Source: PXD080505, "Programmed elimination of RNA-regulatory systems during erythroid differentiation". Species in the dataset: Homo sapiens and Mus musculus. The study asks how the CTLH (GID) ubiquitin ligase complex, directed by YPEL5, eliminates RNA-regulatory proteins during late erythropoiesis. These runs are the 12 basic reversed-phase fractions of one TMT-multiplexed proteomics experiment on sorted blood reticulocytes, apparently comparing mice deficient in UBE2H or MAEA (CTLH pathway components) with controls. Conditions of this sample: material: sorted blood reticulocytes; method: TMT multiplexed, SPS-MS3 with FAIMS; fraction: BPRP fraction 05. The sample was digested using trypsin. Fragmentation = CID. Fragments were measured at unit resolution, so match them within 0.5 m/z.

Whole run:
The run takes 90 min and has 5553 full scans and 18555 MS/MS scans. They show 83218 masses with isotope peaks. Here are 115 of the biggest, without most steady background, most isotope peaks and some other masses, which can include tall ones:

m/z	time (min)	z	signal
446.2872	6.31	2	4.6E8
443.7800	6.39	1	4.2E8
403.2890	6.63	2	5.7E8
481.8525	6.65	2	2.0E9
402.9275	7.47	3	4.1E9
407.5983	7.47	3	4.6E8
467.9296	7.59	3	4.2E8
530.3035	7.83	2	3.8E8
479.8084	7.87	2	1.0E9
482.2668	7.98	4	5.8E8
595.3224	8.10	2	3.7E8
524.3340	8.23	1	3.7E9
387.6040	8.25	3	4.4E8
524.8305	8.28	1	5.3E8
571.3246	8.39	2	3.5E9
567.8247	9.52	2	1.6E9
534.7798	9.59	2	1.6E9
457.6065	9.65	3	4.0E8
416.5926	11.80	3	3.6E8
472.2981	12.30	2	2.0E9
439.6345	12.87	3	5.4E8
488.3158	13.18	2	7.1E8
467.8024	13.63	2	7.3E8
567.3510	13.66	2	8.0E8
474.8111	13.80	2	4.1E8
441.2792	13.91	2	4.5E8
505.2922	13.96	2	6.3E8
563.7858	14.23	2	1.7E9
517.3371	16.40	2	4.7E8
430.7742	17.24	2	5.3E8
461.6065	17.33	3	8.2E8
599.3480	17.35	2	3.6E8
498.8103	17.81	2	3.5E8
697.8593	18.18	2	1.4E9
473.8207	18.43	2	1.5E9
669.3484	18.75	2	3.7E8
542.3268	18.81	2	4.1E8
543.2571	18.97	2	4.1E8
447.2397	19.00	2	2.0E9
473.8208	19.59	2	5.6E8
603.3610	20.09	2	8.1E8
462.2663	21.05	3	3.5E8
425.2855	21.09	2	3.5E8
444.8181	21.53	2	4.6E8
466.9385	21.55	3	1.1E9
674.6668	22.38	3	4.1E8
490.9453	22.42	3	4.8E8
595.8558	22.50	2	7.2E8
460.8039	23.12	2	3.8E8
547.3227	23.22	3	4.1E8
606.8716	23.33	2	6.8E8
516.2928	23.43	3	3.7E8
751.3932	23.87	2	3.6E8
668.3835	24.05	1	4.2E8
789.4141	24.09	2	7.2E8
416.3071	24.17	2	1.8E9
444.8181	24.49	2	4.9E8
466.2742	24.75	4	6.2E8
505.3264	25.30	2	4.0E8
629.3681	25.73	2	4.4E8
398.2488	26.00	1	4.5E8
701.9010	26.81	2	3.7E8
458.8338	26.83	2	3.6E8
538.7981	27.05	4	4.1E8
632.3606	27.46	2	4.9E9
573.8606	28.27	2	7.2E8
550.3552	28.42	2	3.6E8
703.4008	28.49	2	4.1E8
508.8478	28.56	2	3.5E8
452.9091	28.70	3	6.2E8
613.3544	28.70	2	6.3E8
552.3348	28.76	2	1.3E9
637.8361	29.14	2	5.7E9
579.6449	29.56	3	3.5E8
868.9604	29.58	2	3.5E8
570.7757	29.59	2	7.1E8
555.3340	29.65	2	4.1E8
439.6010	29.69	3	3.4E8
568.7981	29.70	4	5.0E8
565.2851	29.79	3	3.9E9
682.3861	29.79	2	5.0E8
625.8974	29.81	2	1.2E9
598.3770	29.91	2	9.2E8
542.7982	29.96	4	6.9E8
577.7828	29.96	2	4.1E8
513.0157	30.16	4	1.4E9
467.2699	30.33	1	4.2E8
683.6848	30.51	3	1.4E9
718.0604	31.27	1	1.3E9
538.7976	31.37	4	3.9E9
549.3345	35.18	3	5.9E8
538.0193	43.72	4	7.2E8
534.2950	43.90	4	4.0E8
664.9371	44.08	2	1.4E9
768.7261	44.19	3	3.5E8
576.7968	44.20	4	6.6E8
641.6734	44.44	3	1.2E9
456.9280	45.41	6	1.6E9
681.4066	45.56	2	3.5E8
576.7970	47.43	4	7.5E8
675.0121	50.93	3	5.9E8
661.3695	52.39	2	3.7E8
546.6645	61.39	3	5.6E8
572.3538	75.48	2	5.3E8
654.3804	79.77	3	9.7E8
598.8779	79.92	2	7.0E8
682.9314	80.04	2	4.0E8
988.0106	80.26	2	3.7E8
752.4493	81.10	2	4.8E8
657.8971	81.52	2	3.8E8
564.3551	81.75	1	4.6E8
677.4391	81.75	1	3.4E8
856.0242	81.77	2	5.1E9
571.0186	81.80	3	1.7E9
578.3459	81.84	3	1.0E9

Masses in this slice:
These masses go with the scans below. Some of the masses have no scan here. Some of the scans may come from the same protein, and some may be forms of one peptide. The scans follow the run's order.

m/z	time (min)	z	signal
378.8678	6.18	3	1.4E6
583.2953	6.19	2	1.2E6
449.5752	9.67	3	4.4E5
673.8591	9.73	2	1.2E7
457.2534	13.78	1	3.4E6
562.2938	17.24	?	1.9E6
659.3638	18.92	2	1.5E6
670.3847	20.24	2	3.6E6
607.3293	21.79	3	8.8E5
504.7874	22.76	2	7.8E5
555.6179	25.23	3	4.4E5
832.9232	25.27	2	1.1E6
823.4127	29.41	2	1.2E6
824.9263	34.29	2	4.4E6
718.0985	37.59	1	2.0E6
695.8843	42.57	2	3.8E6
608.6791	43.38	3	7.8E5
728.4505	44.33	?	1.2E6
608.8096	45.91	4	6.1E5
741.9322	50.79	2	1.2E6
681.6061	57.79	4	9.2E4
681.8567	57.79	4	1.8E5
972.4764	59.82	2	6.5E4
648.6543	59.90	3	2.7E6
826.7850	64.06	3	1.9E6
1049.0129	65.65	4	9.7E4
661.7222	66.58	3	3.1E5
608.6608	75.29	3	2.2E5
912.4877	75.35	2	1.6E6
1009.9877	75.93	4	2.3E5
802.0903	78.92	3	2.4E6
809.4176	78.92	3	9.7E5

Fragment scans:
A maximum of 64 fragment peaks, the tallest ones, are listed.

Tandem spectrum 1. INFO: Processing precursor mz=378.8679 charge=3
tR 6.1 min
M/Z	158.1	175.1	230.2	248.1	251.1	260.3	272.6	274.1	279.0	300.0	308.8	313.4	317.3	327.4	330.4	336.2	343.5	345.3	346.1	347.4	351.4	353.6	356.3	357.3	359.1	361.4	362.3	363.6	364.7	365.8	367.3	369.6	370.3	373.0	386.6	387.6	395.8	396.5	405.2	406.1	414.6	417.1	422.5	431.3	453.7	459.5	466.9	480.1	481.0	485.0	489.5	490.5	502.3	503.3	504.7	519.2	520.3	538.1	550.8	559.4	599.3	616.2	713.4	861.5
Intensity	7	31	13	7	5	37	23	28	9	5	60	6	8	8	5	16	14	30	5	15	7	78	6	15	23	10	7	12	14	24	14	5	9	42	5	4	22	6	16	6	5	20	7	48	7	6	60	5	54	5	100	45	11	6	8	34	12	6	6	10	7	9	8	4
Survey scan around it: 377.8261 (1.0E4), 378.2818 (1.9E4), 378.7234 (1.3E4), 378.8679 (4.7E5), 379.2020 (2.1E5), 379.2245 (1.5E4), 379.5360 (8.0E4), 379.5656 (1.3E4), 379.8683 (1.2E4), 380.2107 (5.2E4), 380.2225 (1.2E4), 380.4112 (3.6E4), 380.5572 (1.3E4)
Assignment: [TMT6plex]-DRDNMVR
Match confidence: confident
Fragment matches:
m/z 175.1: y1+
m/z 274.1: y2+
m/z 405.2: y3+
m/z 519.2: y4+
m/z 260.3: y4++
m/z 395.8: y6++
m/z 345.3: b1+
m/z 308.8: b3++
m/z 365.8: b4++
m/z 861.5: b5+
m/z 431.3: b5++
m/z 481.0: b6++
m/z 158.1: y1-NH3+
m/z 599.3: b3-NH3+
m/z 616.2: b3+ or y5-H2O+
m/z 373.0: p-H2O+++
m/z 406.1: y3+ 13C
m/z 520.3: y4+ 13C

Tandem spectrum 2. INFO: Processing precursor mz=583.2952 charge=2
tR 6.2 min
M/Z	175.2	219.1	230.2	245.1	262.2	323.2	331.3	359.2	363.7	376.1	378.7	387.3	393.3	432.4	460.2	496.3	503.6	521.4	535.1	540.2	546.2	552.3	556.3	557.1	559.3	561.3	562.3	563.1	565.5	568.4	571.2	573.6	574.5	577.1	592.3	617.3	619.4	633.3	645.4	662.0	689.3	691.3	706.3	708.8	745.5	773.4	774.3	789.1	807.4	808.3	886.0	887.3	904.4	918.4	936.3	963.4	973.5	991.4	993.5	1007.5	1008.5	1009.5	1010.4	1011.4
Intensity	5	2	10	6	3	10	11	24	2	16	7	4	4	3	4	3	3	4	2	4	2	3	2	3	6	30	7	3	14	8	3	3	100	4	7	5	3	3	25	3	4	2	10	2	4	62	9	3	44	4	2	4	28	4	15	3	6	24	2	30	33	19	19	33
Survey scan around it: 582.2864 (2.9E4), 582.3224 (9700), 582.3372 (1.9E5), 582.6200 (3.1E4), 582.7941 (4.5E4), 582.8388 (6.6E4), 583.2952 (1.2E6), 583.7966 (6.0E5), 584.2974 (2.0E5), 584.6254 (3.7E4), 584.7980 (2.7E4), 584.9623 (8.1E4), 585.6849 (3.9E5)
Assignment: [TMT6plex]-ETNAQMSR
Match confidence: confident
Fragment matches:
m/z 175.2: y1+
m/z 262.2: y2+
m/z 393.3: y3+
m/z 592.3: y5+
m/z 706.3: y6+
m/z 807.4: y7+
m/z 359.2: b1+
m/z 460.2: b2+
m/z 645.4: b4+
m/z 773.4: b5+
m/z 904.4: b6+
m/z 991.4: b7+
m/z 245.1: y2-NH3+
m/z 376.1: y3-NH3+
m/z 689.3: y6-NH3+
m/z 556.3: b3-H2O+
m/z 973.5: b7-H2O+
m/z 331.3: a1+
m/z 432.4: a2+
m/z 617.3: a4+
m/z 574.5: p-H2O++
m/z 774.3: b5+ 13C
m/z 808.3: y7+ 13C

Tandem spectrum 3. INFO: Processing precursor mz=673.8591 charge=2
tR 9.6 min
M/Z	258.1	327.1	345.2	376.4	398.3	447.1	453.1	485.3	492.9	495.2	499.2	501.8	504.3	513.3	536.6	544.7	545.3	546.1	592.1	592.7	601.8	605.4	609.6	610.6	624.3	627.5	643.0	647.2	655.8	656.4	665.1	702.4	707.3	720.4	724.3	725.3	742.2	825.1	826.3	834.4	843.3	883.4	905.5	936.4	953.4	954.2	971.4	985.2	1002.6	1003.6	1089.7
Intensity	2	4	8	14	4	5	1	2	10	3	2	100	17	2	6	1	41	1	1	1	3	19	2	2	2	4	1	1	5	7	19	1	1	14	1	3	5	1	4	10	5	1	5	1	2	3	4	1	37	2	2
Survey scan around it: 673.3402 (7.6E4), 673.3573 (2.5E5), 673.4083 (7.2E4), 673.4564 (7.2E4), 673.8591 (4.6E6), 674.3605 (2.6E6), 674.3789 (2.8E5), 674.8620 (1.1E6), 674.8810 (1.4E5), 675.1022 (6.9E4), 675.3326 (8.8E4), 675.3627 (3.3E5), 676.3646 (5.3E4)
Assignment: SGLSPANDTGAK[TMT6plex]
Match confidence: confident
Fragment matches:
m/z 376.4: y1+
m/z 447.1: y2+
m/z 504.3: y3+
m/z 605.4: y4+
m/z 720.4: y5+
m/z 834.4: y6+
m/z 905.5: y7+
m/z 1002.6: y8+
m/z 501.8: y8++
m/z 1089.7: y9+
m/z 545.3: y9++
m/z 601.8: y10++
m/z 258.1: b3+
m/z 345.2: b4+
m/z 513.3: b6+
m/z 627.5: b7+
m/z 742.2: b8+
m/z 843.3: b9+
m/z 971.4: b11+
m/z 492.9: y8-H2O++
m/z 327.1: b4-H2O+
m/z 495.2: b6-H2O+
m/z 725.3: b8-NH3+
m/z 826.3: b9-NH3+
m/z 953.4: b11-H2O+
m/z 485.3: a6+
m/z 665.1: p-H2O++
m/z 1003.6: y8+ 13C

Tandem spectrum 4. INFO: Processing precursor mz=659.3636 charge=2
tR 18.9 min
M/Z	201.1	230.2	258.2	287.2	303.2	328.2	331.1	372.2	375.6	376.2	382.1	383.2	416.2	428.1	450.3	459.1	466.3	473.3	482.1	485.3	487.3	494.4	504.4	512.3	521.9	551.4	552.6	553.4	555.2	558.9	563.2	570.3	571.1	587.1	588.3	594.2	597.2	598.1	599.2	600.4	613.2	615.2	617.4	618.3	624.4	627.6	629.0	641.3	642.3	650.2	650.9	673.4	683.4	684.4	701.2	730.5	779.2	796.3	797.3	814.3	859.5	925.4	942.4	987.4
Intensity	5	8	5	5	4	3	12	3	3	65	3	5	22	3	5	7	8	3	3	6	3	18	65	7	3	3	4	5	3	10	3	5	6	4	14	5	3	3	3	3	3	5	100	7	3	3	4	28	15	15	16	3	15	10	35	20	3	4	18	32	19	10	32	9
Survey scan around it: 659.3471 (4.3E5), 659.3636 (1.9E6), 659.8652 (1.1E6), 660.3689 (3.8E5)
Assignment: NSEQEILQK[TMT6plex]
Match confidence: confident
Fragment matches:
m/z 376.2: y1+
m/z 504.4: y2+
m/z 617.4: y3+
m/z 730.5: y4+
m/z 859.5: y5+
m/z 494.4: y6++
m/z 558.9: y7++
m/z 331.1: b3+
m/z 459.1: b4+
m/z 588.3: b5+
m/z 701.2: b6+
m/z 814.3: b7+
m/z 942.4: b8+
m/z 487.3: y2-NH3+
m/z 600.4: y3-NH3+
m/z 570.3: b5-H2O+
m/z 571.1: b5-NH3+
m/z 683.4: b6-H2O+
m/z 796.3: b7-H2O+
m/z 797.3: b7-NH3+
m/z 925.4: b8-NH3+
m/z 303.2: a3+
m/z 650.2: p-H2O++
m/z 618.3: y3+ 13C

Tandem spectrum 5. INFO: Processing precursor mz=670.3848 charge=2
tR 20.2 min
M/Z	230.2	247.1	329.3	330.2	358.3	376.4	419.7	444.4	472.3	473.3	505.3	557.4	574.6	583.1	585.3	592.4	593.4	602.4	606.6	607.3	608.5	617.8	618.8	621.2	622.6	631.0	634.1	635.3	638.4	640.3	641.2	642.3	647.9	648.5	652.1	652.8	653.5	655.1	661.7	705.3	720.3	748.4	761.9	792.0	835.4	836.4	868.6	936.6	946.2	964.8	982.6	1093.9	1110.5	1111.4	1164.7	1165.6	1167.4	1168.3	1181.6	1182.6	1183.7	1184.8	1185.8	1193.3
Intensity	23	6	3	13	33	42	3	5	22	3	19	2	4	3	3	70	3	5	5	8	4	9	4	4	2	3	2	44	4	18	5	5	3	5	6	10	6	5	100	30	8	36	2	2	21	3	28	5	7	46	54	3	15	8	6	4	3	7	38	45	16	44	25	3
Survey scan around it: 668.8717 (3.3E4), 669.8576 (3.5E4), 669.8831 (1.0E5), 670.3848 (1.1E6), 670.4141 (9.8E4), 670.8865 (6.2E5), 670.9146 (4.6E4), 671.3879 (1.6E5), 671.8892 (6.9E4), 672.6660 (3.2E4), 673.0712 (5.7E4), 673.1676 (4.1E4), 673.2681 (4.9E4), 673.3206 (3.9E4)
Assignment: [TMT6plex]-QNYLSEK[TMT6plex]
Match confidence: confident
Fragment matches:
m/z 376.4: y1+
m/z 505.3: y2+
m/z 592.4: y3+
m/z 705.3: y4+
m/z 868.6: y5+
m/z 982.6: y6+
m/z 358.3: b1+
m/z 472.3: b2+
m/z 635.3: b3+
m/z 748.4: b4+
m/z 835.4: b5+
m/z 330.2: a1+
m/z 444.4: a2+
m/z 607.3: a3+
m/z 936.6: a6+
m/z 661.7: p-H2O++
m/z 473.3: b2+ 13C
m/z 593.4: y3+ 13C
m/z 836.4: b5+ 13C

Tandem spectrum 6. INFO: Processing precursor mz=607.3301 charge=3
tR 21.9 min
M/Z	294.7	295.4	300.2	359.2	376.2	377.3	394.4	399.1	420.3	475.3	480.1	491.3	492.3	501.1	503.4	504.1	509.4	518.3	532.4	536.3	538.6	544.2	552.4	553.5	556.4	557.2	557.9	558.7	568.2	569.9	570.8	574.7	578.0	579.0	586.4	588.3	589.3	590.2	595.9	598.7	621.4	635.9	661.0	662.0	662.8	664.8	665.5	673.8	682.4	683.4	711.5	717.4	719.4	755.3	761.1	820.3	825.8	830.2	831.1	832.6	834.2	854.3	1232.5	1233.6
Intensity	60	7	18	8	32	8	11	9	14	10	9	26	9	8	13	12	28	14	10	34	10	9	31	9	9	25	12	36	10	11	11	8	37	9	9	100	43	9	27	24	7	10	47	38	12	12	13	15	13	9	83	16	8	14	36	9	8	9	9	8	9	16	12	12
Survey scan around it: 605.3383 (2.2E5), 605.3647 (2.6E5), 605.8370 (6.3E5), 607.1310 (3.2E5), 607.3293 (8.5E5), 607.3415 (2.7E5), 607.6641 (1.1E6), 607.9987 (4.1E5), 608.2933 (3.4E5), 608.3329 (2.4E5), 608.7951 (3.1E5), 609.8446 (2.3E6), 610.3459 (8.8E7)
Assignment: LGEVVNTHGPVEPDK[TMT6plex]
Match confidence: confident
Fragment matches:
m/z 376.2: y1+
m/z 491.3: y2+
m/z 588.3: y3+
m/z 294.7: y3++
m/z 717.4: y4+
m/z 711.5: y11++
m/z 761.1: y12++
m/z 825.8: y13++
m/z 854.3: y14++
m/z 300.2: b3+
m/z 399.1: b4+
m/z 552.4: b11++
m/z 665.5: b13++
m/z 359.2: y4++ or y1-NH3+
m/z 377.3: y1+ 13C
m/z 492.3: y2+ 13C
m/z 589.3: y3+ 13C

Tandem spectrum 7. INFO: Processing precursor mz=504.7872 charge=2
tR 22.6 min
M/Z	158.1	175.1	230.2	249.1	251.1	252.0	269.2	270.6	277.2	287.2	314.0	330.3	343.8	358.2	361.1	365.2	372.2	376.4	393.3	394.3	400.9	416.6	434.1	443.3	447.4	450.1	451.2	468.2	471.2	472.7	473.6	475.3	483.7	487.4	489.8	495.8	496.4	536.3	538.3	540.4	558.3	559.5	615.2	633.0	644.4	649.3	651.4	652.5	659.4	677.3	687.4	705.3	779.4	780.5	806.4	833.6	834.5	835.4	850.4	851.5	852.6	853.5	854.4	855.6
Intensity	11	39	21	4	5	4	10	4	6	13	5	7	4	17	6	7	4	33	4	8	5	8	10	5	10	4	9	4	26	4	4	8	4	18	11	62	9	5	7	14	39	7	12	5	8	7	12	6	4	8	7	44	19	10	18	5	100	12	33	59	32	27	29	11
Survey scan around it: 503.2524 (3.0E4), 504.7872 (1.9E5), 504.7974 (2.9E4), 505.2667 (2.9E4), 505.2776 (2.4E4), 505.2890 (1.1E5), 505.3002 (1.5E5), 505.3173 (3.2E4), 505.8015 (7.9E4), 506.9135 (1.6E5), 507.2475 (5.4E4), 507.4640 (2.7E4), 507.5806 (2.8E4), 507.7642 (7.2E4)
Assignment: [TMT6plex]-GALSFER
Match confidence: confident
Fragment matches:
m/z 175.1: y1+
m/z 451.2: y3+
m/z 538.3: y4+
m/z 651.4: y5+
m/z 287.2: b1+
m/z 358.2: b2+
m/z 558.3: b4+
m/z 705.3: b5+
m/z 834.5: b6+
m/z 158.1: y1-NH3+
m/z 434.1: y3-NH3+
m/z 540.4: b4-H2O+
m/z 687.4: b5-H2O+
m/z 330.3: a2+
m/z 443.3: a3+
m/z 806.4: a6+
m/z 495.8: p-H2O++
m/z 559.5: b4+ 13C
m/z 652.5: y5+ 13C
m/z 835.4: b6+ 13C

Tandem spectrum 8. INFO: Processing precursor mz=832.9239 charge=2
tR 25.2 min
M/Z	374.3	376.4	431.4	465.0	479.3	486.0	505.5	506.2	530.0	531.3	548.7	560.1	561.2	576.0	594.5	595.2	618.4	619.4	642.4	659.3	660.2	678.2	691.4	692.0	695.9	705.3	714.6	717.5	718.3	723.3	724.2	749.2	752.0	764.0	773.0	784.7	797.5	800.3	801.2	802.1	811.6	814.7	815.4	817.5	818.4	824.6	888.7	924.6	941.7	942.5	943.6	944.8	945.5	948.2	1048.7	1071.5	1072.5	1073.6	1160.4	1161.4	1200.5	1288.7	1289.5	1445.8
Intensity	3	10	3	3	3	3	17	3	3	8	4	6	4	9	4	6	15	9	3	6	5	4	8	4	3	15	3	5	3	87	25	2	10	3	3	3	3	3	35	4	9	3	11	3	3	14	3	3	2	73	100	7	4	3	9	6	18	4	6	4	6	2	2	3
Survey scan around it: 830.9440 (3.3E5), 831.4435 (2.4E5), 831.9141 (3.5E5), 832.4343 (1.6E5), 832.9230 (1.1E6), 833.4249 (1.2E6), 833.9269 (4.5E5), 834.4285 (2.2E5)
Assignment: YGPM[Oxidation]EEPQVIEK[TMT6plex]
Match confidence: confident
Fragment matches:
m/z 376.4: y1+
m/z 505.5: y2+
m/z 618.4: y3+
m/z 717.5: y4+
m/z 942.5: y6+
m/z 1200.5: y8+
m/z 723.3: b6+
m/z 948.2: b8+
m/z 1160.4: b10+
m/z 1289.5: b11+
m/z 924.6: y6-H2O+
m/z 576.0: b5-H2O+
m/z 705.3: b6-H2O+
m/z 724.2: b6+ 13C
m/z 1161.4: b10+ 13C

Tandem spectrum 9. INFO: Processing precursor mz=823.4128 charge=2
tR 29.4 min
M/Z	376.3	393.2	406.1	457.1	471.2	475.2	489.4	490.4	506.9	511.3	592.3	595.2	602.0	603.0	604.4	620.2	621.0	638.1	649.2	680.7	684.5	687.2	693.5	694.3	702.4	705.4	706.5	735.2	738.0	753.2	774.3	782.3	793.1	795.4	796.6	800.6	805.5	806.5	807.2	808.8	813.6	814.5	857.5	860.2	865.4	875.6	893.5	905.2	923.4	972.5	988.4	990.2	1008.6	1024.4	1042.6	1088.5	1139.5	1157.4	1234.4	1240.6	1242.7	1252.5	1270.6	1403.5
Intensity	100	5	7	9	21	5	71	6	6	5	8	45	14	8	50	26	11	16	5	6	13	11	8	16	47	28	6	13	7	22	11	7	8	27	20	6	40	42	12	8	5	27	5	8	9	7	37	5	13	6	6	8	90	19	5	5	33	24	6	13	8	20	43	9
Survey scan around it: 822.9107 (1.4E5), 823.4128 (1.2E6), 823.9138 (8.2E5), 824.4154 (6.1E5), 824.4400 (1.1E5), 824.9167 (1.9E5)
Assignment: EIYTMDSTTDIK[TMT6plex]
Match confidence: confident
Fragment matches:
m/z 376.3: y1+
m/z 489.4: y2+
m/z 604.4: y3+
m/z 705.4: y4+
m/z 806.5: y5+
m/z 893.5: y6+
m/z 1008.6: y7+
m/z 1139.5: y8+
m/z 1240.6: y9+
m/z 1403.5: y10+
m/z 702.4: y10++
m/z 406.1: b3+
m/z 638.1: b5+
m/z 753.2: b6+
m/z 1042.6: b9+
m/z 1157.4: b10+
m/z 1270.6: b11+
m/z 875.6: y6-H2O+
m/z 620.2: b5-H2O+
m/z 735.2: b6-H2O+
m/z 923.4: b8-H2O+
m/z 1024.4: b9-H2O+
m/z 1252.5: b11-H2O+
m/z 814.5: p-H2O++
m/z 490.4: y2+ 13C
m/z 706.5: y4+ 13C

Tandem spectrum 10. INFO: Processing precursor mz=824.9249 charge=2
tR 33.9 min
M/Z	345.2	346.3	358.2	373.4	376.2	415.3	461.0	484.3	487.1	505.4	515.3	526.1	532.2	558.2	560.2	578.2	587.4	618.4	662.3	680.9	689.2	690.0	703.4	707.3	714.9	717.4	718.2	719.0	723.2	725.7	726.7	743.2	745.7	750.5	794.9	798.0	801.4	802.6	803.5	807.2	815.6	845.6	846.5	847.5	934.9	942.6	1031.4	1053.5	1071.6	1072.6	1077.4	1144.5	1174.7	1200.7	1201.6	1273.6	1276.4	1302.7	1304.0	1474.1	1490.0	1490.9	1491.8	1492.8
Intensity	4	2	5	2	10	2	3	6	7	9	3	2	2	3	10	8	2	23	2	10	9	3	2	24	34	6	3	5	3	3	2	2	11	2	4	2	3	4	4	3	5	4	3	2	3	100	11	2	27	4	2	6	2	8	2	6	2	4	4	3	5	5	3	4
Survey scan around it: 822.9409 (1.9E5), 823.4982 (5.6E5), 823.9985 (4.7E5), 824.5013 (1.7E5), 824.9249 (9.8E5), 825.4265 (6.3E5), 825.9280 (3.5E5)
Relative to scan 8, this peptide measures about 16.00 Da lighter. Shared peaks include that scan's y1+, y2+, y3+, y4+, y6+ and y8+. Moved by the same mass: that scan's b6+ to 707.3, b10+ to 1144.5, b11+ to 1273.6.
Assignment: YGPMEEPQVIEK[TMT6plex]
Match confidence: confident
Fragment matches:
m/z 376.2: y1+
m/z 505.4: y2+
m/z 618.4: y3+
m/z 717.4: y4+
m/z 845.6: y5+
m/z 942.6: y6+
m/z 1071.6: y7+
m/z 1200.7: y8+
m/z 714.9: y10++
m/z 578.2: b5+
m/z 707.3: b6+
m/z 1031.4: b9+
m/z 1144.5: b10+
m/z 1273.6: b11+
m/z 358.2: y1-H2O+
m/z 560.2: b5-H2O+
m/z 689.2: b6-H2O+
m/z 690.0: b6-H2O+ 13C
m/z 846.5: y5+ 13C
m/z 1072.6: y7+ 13C
m/z 1201.6: y8+ 13C

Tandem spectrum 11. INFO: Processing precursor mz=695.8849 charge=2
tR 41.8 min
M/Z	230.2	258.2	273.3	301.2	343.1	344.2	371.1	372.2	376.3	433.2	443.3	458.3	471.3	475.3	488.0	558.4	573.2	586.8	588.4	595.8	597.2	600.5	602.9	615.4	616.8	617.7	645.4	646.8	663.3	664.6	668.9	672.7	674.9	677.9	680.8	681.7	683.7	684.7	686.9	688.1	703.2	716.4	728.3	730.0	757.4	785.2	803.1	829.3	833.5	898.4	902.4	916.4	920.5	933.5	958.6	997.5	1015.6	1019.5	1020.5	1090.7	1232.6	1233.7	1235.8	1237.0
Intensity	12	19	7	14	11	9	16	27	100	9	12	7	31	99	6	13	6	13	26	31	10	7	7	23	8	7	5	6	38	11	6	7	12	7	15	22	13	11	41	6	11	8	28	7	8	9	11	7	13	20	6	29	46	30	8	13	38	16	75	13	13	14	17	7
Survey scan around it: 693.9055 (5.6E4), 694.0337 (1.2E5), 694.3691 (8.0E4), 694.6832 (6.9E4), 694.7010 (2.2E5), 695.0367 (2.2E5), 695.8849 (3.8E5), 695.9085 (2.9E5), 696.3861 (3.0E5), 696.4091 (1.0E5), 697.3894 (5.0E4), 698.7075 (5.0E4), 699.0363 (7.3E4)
Assignment: SLGLSDDDIVK[TMT6plex]
Match confidence: confident
Fragment matches:
m/z 376.3: y1+
m/z 475.3: y2+
m/z 588.4: y3+
m/z 933.5: y6+
m/z 1020.5: y7+
m/z 595.8: y9++
m/z 258.2: b3+
m/z 371.1: b4+
m/z 573.2: b6+
m/z 916.4: b9+
m/z 1015.6: b10+
m/z 898.4: b9-H2O+
m/z 997.5: b10-H2O+
m/z 230.2: a3+
m/z 686.9: p-H2O++

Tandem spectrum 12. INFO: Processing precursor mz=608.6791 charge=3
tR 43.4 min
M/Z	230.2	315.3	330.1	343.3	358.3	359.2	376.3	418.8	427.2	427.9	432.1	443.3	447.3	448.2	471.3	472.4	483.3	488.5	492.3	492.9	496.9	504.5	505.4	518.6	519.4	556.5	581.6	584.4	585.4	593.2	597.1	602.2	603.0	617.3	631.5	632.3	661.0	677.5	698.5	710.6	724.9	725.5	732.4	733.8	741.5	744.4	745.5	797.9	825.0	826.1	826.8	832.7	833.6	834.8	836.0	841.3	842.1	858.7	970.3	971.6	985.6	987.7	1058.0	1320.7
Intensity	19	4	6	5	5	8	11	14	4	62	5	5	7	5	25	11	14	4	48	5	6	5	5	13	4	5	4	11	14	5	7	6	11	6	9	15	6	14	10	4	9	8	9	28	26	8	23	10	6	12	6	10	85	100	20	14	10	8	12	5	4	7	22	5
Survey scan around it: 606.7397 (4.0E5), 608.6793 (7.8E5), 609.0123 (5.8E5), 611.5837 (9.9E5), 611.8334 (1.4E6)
Assignment: [TMT6plex]-LQLQEESQLQK[TMT6plex] and a sodium ion in place of a proton (+21.982 Da), position not fixed by the fragments
Match confidence: probable
Fragment matches:
m/z 376.3: y1+
m/z 617.3: y3+
m/z 745.5: y4+
m/z 492.3: y6++
m/z 677.5: y9++
m/z 741.5: y10++
m/z 343.3: b1+
m/z 471.3: b2+
m/z 584.4: b3+
m/z 496.9: b6++
m/z 1320.7: b9+
m/z 661.0: b9++
m/z 724.9: b10++
m/z 358.3: y1-H2O+
m/z 359.2: y1-NH3+
m/z 483.3: y6-H2O++
m/z 732.4: y10-H2O++
m/z 315.3: a1+
m/z 443.3: a2+
m/z 556.5: a3+
m/z 603.0: p-H2O+++

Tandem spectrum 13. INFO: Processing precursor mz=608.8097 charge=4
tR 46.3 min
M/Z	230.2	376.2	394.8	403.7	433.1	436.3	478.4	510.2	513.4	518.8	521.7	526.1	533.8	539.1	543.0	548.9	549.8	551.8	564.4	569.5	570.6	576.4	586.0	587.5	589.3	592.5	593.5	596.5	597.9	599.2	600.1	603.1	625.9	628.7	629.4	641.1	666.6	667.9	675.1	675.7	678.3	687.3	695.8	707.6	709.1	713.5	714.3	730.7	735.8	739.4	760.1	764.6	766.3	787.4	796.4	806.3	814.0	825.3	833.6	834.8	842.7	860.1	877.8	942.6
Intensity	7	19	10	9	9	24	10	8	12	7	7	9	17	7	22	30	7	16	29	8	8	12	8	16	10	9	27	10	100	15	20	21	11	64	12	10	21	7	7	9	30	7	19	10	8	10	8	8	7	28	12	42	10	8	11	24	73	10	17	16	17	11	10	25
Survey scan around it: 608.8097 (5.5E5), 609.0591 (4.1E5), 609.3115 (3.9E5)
Assignment: [TMT6plex]-GADAVAQISAHYGGVQEIC[Carbamidomethyl]TR
Match confidence: confident
Fragment matches:
m/z 436.3: y3+
m/z 678.3: y5+
m/z 806.3: y6+
m/z 510.2: y9++
m/z 695.8: y12++
m/z 739.4: y13++
m/z 860.1: y15++
m/z 625.9: b11++
m/z 707.6: b12++
m/z 735.8: b13++
m/z 764.6: b14++
m/z 814.0: b15++
m/z 877.8: b16++
m/z 942.6: b17++

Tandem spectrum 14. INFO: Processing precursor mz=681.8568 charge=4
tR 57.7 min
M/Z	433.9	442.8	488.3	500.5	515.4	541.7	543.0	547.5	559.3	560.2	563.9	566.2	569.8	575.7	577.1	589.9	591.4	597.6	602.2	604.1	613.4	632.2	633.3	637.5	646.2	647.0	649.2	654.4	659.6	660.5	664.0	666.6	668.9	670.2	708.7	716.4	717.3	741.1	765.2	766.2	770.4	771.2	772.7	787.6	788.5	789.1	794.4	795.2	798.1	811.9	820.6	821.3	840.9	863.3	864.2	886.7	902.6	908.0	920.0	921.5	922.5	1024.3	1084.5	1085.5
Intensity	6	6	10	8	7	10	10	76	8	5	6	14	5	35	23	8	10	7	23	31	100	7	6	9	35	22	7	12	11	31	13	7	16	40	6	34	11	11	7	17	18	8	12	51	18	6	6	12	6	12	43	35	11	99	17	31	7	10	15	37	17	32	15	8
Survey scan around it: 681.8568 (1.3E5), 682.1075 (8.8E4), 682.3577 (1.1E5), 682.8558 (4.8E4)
Assignment: [TMT6plex]-C[Carbamidomethyl]VSTPFYPHIVGHLVANNQQGR at M+1
Match confidence: confident
Fragment matches:
m/z 488.3: y4+
m/z 602.2: y5+
m/z 716.4: y6+
m/z 787.6: y7+
m/z 886.7: y8+
m/z 500.5: y9++
m/z 597.6: y11++
m/z 820.6: y15++
m/z 547.5: y15+++
m/z 1024.3: y18++
m/z 921.5: b6+
m/z 1084.5: b7+
m/z 766.2: b11++
m/z 794.4: b12++
m/z 863.3: b13++
m/z 575.7: b13+++
m/z 613.4: b14+++
m/z 670.2: b16+++
m/z 770.4: y7-NH3+
m/z 717.3: y6+ 13C
m/z 788.5: y7+ 13C
m/z 922.5: b6+ 13C
m/z 1085.5: b7+ 13C

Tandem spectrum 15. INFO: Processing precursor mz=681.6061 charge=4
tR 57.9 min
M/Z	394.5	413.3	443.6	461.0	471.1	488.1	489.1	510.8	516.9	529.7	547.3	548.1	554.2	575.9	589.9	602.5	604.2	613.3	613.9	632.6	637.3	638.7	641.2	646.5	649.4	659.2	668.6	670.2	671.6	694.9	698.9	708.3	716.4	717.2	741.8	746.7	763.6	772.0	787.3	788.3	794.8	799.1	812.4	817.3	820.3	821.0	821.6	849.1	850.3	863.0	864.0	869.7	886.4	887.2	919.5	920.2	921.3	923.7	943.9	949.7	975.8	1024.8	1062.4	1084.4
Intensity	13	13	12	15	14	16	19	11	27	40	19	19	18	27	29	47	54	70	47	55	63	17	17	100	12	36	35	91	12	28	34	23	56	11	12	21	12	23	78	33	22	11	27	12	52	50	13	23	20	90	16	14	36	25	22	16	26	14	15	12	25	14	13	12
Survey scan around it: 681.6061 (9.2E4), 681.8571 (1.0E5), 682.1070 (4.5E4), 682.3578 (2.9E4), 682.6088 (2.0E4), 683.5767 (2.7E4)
Assignment: [TMT6plex]-C[Carbamidomethyl]VSTPFYPHIVGHLVANNQQGR
Match confidence: confident
Fragment matches:
m/z 488.1: y4+
m/z 602.5: y5+
m/z 716.4: y6+
m/z 787.3: y7+
m/z 886.4: y8+
m/z 772.0: y14++
m/z 820.3: y15++
m/z 975.8: y17++
m/z 489.1: b2+
m/z 921.3: b6+
m/z 1084.4: b7+
m/z 863.0: b13++
m/z 919.5: b14++
m/z 613.3: b14+++
m/z 670.2: b16+++
m/z 471.1: y4-NH3+ or b2-H2O+
m/z 646.5: b15+++ or y12++
m/z 788.3: y7+ 13C
m/z 887.2: y8+ 13C

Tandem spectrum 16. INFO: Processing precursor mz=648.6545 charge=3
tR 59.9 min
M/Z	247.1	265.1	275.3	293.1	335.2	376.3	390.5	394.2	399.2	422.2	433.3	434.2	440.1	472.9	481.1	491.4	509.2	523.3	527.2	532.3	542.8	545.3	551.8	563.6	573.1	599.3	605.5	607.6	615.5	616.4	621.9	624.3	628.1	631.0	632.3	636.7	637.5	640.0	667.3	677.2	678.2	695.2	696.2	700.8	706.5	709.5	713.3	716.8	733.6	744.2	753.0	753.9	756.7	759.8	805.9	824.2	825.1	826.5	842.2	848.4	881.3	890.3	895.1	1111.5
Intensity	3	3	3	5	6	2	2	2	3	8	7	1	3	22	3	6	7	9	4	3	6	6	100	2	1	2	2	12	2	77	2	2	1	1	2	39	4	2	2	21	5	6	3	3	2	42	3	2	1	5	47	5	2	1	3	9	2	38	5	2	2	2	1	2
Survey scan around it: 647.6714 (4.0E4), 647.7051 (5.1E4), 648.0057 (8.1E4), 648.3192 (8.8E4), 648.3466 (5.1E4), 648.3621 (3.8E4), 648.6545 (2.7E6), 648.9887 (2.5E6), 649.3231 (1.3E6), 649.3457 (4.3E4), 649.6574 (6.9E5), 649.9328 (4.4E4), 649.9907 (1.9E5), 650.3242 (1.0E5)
Assignment: EYFSWEGTFQHVGK[TMT6plex]
Match confidence: confident
Fragment matches:
m/z 433.3: y2+
m/z 532.3: y3+
m/z 335.2: y4++
m/z 472.9: y6++
m/z 523.3: y7++
m/z 551.8: y8++
m/z 616.4: y9++
m/z 709.5: y10++
m/z 753.0: y11++
m/z 826.5: y12++
m/z 293.1: b2+
m/z 440.1: b3+
m/z 527.2: b4+
m/z 713.3: b5+
m/z 842.2: b6+
m/z 607.6: y9-H2O++
m/z 422.2: b3-H2O+
m/z 509.2: b4-H2O+
m/z 695.2: b5-H2O+
m/z 824.2: b6-H2O+
m/z 265.1: a2+
m/z 434.2: y2+ 13C
m/z 696.2: b5-H2O+ 13C
m/z 825.1: b6-H2O+ 13C

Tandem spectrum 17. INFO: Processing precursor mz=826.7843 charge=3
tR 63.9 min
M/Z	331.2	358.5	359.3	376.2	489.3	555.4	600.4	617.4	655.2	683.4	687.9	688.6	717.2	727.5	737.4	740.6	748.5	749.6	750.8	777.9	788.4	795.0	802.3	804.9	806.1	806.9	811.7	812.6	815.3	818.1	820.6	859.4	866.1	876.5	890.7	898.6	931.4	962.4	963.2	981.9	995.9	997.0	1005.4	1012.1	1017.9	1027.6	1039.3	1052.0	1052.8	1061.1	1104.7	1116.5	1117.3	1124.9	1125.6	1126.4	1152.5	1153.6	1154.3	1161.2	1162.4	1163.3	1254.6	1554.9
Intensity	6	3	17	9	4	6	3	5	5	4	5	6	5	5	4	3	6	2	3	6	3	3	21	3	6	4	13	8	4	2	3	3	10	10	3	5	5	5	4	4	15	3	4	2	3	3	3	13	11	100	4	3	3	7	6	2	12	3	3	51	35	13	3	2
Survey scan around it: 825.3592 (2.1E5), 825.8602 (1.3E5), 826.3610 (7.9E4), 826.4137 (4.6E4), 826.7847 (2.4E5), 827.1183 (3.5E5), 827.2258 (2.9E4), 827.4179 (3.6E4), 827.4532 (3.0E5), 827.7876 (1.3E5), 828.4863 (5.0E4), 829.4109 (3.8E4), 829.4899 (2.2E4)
Assignment: [TMT6plex]-EPVQQLTQAQVEQMQLK[TMT6plex] with a sodium ion in place of a proton (+21.982 Da); the site is not settled
Match confidence: probable
Fragment matches:
m/z 376.2: y1+
m/z 489.3: y2+
m/z 617.4: y3+
m/z 748.5: y4+
m/z 876.5: y5+
m/z 1027.6: y6+
m/z 1254.6: y8+
m/z 727.5: y10++
m/z 1554.9: y11+
m/z 777.9: y11++
m/z 898.6: y13++
m/z 1012.1: y15++
m/z 1061.1: y16++
m/z 359.3: b1+
m/z 555.4: b3+
m/z 683.4: b4+
m/z 802.3: b12++
m/z 866.1: b13++
m/z 995.9: b15++
m/z 331.2: a1+
m/z 749.6: y4+ 13C

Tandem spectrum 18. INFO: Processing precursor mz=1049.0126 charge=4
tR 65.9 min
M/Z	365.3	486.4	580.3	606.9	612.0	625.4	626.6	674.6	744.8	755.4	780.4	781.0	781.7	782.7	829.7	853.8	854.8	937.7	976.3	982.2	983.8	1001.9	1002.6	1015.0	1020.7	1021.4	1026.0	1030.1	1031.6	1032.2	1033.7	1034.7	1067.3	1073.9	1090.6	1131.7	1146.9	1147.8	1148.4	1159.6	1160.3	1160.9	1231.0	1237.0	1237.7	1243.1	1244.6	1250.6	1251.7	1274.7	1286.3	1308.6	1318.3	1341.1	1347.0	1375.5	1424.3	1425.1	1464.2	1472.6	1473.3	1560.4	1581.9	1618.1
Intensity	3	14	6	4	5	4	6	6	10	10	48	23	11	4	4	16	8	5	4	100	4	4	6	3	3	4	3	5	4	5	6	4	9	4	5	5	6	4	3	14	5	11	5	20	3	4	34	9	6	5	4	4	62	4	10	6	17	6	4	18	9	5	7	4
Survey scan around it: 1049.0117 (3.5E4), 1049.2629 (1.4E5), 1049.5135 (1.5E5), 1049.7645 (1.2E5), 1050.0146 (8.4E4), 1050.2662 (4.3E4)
Assignment: [TMT6plex]-REIELYGC[Carbamidomethyl]PPDFPEEEEEEEESSAK[TMT6plex]PGDIVVR
Match confidence: probable
Fragment matches:
m/z 486.4: y4+
m/z 755.4: y7+
m/z 937.7: y15++
m/z 1001.9: y16++
m/z 1244.6: y20++
m/z 1375.5: y22++
m/z 1472.6: y24++
m/z 982.2: y24+++
m/z 1033.7: b6+
m/z 1090.6: b7+
m/z 1250.6: b8+
m/z 780.4: b11++
m/z 853.8: b12++
m/z 1031.6: b15++
m/z 1160.9: b17++
m/z 1237.0: b28+++
m/z 1034.7: b6+ 13C
m/z 1251.7: b8+ 13C

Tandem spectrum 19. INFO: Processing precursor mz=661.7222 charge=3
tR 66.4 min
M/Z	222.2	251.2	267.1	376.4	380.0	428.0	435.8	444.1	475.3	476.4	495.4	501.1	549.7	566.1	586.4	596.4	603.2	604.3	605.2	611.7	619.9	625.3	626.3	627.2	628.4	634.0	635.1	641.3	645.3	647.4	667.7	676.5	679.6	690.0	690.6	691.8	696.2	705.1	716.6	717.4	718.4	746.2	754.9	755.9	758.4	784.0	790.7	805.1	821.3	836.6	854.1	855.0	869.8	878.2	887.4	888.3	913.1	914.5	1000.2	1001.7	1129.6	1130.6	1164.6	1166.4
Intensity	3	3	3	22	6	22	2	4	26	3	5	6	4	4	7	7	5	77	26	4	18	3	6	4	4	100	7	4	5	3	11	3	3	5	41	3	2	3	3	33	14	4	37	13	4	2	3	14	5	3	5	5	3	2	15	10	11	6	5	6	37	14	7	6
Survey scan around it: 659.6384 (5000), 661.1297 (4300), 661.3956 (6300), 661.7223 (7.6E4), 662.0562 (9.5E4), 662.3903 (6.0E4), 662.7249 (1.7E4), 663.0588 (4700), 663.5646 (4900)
Assignment: [TMT6plex]-LTNSLELEHIEVK[TMT6plex]
Match confidence: confident
Fragment matches:
m/z 376.4: y1+
m/z 475.3: y2+
m/z 604.3: y3+
m/z 717.4: y4+
m/z 428.0: y5++
m/z 645.3: b4+
m/z 758.4: b5+
m/z 887.4: b6+
m/z 1129.6: b8+
m/z 634.0: b9++
m/z 690.6: b10++
m/z 754.9: b11++
m/z 586.4: y3-H2O+
m/z 476.4: y2+ 13C
m/z 605.2: y3+ 13C
m/z 718.4: y4+ 13C
m/z 888.3: b6+ 13C
m/z 1130.6: b8+ 13C

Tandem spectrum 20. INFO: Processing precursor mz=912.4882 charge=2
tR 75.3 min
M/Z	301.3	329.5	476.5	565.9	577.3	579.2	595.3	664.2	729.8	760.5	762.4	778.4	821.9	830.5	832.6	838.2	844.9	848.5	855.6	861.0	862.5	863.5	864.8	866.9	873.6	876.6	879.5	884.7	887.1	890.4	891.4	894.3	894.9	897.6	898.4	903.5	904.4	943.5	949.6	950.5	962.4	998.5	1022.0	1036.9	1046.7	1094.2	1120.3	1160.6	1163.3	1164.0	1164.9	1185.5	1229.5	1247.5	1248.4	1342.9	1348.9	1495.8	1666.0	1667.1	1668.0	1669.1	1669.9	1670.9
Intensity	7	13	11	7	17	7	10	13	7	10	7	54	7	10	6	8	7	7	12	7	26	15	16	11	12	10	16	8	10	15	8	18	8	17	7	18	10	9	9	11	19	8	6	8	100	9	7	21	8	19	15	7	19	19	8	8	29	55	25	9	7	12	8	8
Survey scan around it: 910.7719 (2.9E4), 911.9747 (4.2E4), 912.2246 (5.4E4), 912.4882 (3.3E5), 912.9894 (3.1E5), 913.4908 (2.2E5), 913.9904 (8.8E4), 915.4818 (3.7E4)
Assignment: [TMT6plex]-VFTSNPSPAVLC[Carbamidomethyl]FR
Match confidence: confident
Fragment matches:
m/z 595.3: y4+
m/z 862.5: y7+
m/z 949.6: y8+
m/z 1046.7: y9+
m/z 1160.6: y10+
m/z 1247.5: y11+
m/z 1348.9: y12+
m/z 1495.8: y13+
m/z 476.5: b2+
m/z 577.3: b3+
m/z 664.2: b4+
m/z 778.4: b5+
m/z 962.4: b7+
m/z 1342.9: b11+
m/z 760.5: b5-H2O+
m/z 301.3: a1+
m/z 1229.5: b10+ or y11-H2O+
m/z 903.5: p-H2O++
m/z 863.5: y7+ 13C
m/z 1248.4: y11+ 13C

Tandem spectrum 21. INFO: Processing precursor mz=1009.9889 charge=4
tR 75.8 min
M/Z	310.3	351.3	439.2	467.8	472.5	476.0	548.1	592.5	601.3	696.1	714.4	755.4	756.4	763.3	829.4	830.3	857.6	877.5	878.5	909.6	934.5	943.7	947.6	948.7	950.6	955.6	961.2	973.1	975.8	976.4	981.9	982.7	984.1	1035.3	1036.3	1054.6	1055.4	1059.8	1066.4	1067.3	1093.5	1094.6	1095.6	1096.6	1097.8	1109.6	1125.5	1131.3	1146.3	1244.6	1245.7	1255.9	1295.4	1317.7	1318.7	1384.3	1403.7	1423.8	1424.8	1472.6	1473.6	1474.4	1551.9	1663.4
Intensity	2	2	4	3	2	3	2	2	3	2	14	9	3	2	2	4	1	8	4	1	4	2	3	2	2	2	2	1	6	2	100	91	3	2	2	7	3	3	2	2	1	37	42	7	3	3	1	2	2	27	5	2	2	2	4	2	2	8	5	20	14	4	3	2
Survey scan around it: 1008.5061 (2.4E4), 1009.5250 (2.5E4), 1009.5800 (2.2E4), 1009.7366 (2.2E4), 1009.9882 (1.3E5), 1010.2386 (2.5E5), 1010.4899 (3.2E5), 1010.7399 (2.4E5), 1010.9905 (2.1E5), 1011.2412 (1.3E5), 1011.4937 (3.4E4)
Relative to scan 18, this peptide measures about 156.09 Da lighter. The peaks in common include that scan's y7+, y24++ and y24+++. Shifted by that mass: that scan's b6+ to 877.5 (b5+ here), b7+ to 934.5 (b6+ here), b8+ to 1094.6 (b7+ here).
Assignment: [TMT6plex]-EIELYGC[Carbamidomethyl]PPDFPEEEEEEEESSAK[TMT6plex]PGDIVVR
Match confidence: probable
Fragment matches:
m/z 755.4: y7+
m/z 1317.7: y21++
m/z 1423.8: y23++
m/z 1472.6: y24++
m/z 981.9: y24+++
m/z 1035.3: y25+++
m/z 714.4: b4+
m/z 877.5: b5+
m/z 439.2: b5++
m/z 934.5: b6+
m/z 467.8: b6++
m/z 1094.6: b7+
m/z 1403.7: b10+
m/z 1095.6: y8-NH3+
m/z 756.4: y7+ 13C
m/z 878.5: b5+ 13C
m/z 1096.6: y8-NH3+ 13C

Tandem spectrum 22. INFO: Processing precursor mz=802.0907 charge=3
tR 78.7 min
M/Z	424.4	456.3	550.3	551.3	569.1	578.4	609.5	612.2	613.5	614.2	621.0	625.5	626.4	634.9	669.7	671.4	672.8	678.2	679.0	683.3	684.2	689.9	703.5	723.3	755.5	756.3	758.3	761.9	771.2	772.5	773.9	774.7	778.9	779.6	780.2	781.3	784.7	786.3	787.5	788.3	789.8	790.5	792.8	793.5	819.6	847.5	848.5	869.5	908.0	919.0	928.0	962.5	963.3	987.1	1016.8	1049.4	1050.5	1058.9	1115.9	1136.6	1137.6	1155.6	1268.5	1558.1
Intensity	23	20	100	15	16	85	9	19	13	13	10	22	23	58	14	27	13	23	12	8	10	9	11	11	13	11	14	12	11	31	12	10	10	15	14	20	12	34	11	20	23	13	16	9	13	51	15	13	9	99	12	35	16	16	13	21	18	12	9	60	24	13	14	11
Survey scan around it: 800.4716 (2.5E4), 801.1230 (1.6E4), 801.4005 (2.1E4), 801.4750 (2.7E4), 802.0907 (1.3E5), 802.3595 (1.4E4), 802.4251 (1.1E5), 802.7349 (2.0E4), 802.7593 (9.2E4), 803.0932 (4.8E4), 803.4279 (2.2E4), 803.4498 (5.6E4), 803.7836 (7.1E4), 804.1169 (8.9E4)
Assignment: [TMT6plex]-LLSQEPSNGISSDPTVFLDR
Match confidence: probable
Fragment matches:
m/z 550.3: y4+
m/z 847.5: y7+
m/z 424.4: y7++
m/z 962.5: y8+
m/z 1136.6: y10+
m/z 625.5: y11++
m/z 456.3: b2+
m/z 671.4: b4+
m/z 1155.6: b9+
m/z 578.4: b9++
m/z 634.9: b10++
m/z 779.6: b13++
m/z 928.0: b16++
m/z 919.0: b16-H2O++
m/z 772.5: a5+
m/z 869.5: a6+ or b15-H2O++
m/z 551.3: y4+ 13C
m/z 848.5: y7+ 13C
m/z 963.3: y8+ 13C

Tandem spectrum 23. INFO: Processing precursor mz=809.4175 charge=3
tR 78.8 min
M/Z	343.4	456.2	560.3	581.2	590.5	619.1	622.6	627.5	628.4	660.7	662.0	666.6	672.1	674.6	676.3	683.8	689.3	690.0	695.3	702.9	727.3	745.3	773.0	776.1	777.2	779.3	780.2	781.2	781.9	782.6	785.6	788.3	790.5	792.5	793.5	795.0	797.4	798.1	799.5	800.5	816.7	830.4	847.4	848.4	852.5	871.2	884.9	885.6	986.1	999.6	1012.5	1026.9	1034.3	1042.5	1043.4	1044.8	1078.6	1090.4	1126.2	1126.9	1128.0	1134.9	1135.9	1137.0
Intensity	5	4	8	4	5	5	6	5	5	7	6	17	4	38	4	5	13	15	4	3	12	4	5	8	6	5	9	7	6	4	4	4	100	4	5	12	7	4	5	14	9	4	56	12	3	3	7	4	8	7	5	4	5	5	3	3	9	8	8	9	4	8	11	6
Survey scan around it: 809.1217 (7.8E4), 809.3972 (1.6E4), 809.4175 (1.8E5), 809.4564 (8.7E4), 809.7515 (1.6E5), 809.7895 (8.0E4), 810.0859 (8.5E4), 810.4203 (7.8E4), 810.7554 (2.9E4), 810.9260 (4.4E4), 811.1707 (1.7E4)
Assignment: [TMT6plex]-LLSQEPSNGISSDPTVFLDR, carrying a sodium ion in place of a proton (+21.982 Da) at an undetermined site
Match confidence: unlikely
Fragment matches:
m/z 847.4: y7+
m/z 986.1: y18++
m/z 1042.5: y19++
m/z 456.2: b2+
m/z 689.3: b11++
m/z 790.5: b13++
m/z 1126.9: b19++
m/z 560.3: y10-NH3++ or y10-H2O++
m/z 848.4: y7+ 13C

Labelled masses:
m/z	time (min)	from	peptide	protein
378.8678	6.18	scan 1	[TMT6plex]-DRDNMVR	Atp2b4
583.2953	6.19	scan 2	[TMT6plex]-ETNAQMSR	Trak2
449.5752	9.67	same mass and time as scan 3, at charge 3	SGLSPANDTGAK[TMT6plex]	Nmt1
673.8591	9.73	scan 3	SGLSPANDTGAK[TMT6plex]	Nmt1
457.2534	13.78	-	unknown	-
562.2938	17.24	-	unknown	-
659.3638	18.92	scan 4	NSEQEILQK[TMT6plex]	Nbas
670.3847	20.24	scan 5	[TMT6plex]-QNYLSEK[TMT6plex]	Trak2
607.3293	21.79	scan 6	LGEVVNTHGPVEPDK[TMT6plex]	Nmt1
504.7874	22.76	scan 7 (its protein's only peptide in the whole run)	[TMT6plex]-GALSFER	Wdtc1 (rests on one peptide)
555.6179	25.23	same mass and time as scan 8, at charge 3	YGPM[Oxidation]EEPQVIEK[TMT6plex]	Gpx4
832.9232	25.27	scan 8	YGPM[Oxidation]EEPQVIEK[TMT6plex]	Gpx4
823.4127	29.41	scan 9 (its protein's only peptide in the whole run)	EIYTMDSTTDIK[TMT6plex]	Lamp1 (rests on one peptide)
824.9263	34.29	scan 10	YGPMEEPQVIEK[TMT6plex]	Gpx4
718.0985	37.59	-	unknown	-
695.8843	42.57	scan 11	SLGLSDDDIVK[TMT6plex]	Lars1
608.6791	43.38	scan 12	[TMT6plex]-LQLQEESQLQK[TMT6plex] and a sodium ion in place of a proton (+21.982 Da), position not fixed by the fragments	Hsdl2
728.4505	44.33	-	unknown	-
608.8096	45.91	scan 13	[TMT6plex]-GADAVAQISAHYGGVQEIC[Carbamidomethyl]TR	Atp2b4
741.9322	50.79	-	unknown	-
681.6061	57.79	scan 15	[TMT6plex]-C[Carbamidomethyl]VSTPFYPHIVGHLVANNQQGR	Nbas
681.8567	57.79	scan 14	[TMT6plex]-C[Carbamidomethyl]VSTPFYPHIVGHLVANNQQGR at M+1	Nbas
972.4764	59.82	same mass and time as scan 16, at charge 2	EYFSWEGTFQHVGK[TMT6plex]	Eef1g
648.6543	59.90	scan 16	EYFSWEGTFQHVGK[TMT6plex]	Eef1g
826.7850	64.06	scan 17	[TMT6plex]-EPVQQLTQAQVEQMQLK[TMT6plex], carrying a sodium ion in place of a proton (+21.982 Da) at an undetermined site	Srm
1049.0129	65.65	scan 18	[TMT6plex]-REIELYGC[Carbamidomethyl]PPDFPEEEEEEEESSAK[TMT6plex]PGDIVVR	Lars1
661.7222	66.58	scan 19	[TMT6plex]-LTNSLELEHIEVK[TMT6plex]	Lars1
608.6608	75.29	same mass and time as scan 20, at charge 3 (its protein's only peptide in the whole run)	[TMT6plex]-VFTSNPSPAVLC[Carbamidomethyl]FR	Fcho2 (rests on one peptide)
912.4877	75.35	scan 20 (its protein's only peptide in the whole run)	[TMT6plex]-VFTSNPSPAVLC[Carbamidomethyl]FR	Fcho2 (rests on one peptide)
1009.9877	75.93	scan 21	[TMT6plex]-EIELYGC[Carbamidomethyl]PPDFPEEEEEEEESSAK[TMT6plex]PGDIVVR	Lars1
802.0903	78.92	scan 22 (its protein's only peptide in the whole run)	[TMT6plex]-LLSQEPSNGISSDPTVFLDR	Tnpo3 (rests on one peptide)
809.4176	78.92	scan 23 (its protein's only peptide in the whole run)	[TMT6plex]-LLSQEPSNGISSDPTVFLDR, carrying a sodium ion in place of a proton (+21.982 Da) at an undetermined site (only a guess)	Tnpo3, if the peptide is right (rests on one peptide)

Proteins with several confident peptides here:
- Scans 1 and 13: 2 peptides of Plasma membrane calcium-transporting ATPase 4 (Atp2b4, Q6Q477). These scans cover residues 37-57 and 619-625 of its 1205 residues.
- Scans 2 and 5: 2 peptides of Trafficking protein, kinesin binding 2 (Trak2, Q6P9N8). These scans cover residues 258-265 and 492-498 of its 913 residues.
- Scans 3 and 6: 2 peptides of Glycylpeptide N-tetradecanoyltransferase 1 (Nmt1, O70310). These scans cover residues 44-55 and 128-142 of its 496 residues.
- Scans 4, 14 and 15: 2 peptides of Neuroblastoma amplified sequence (Nbas, E9Q411). These scans cover residues 1963-1971 and 2288-2309 of its 2356 residues.
- Scans 11, 18, 19 and 21: 4 peptides of Leucine--tRNA ligase, cytoplasmic (Lars1, Q8BMJ2). These scans cover residues 108-139, 165-175 and 1029-1041 of its 1178 residues.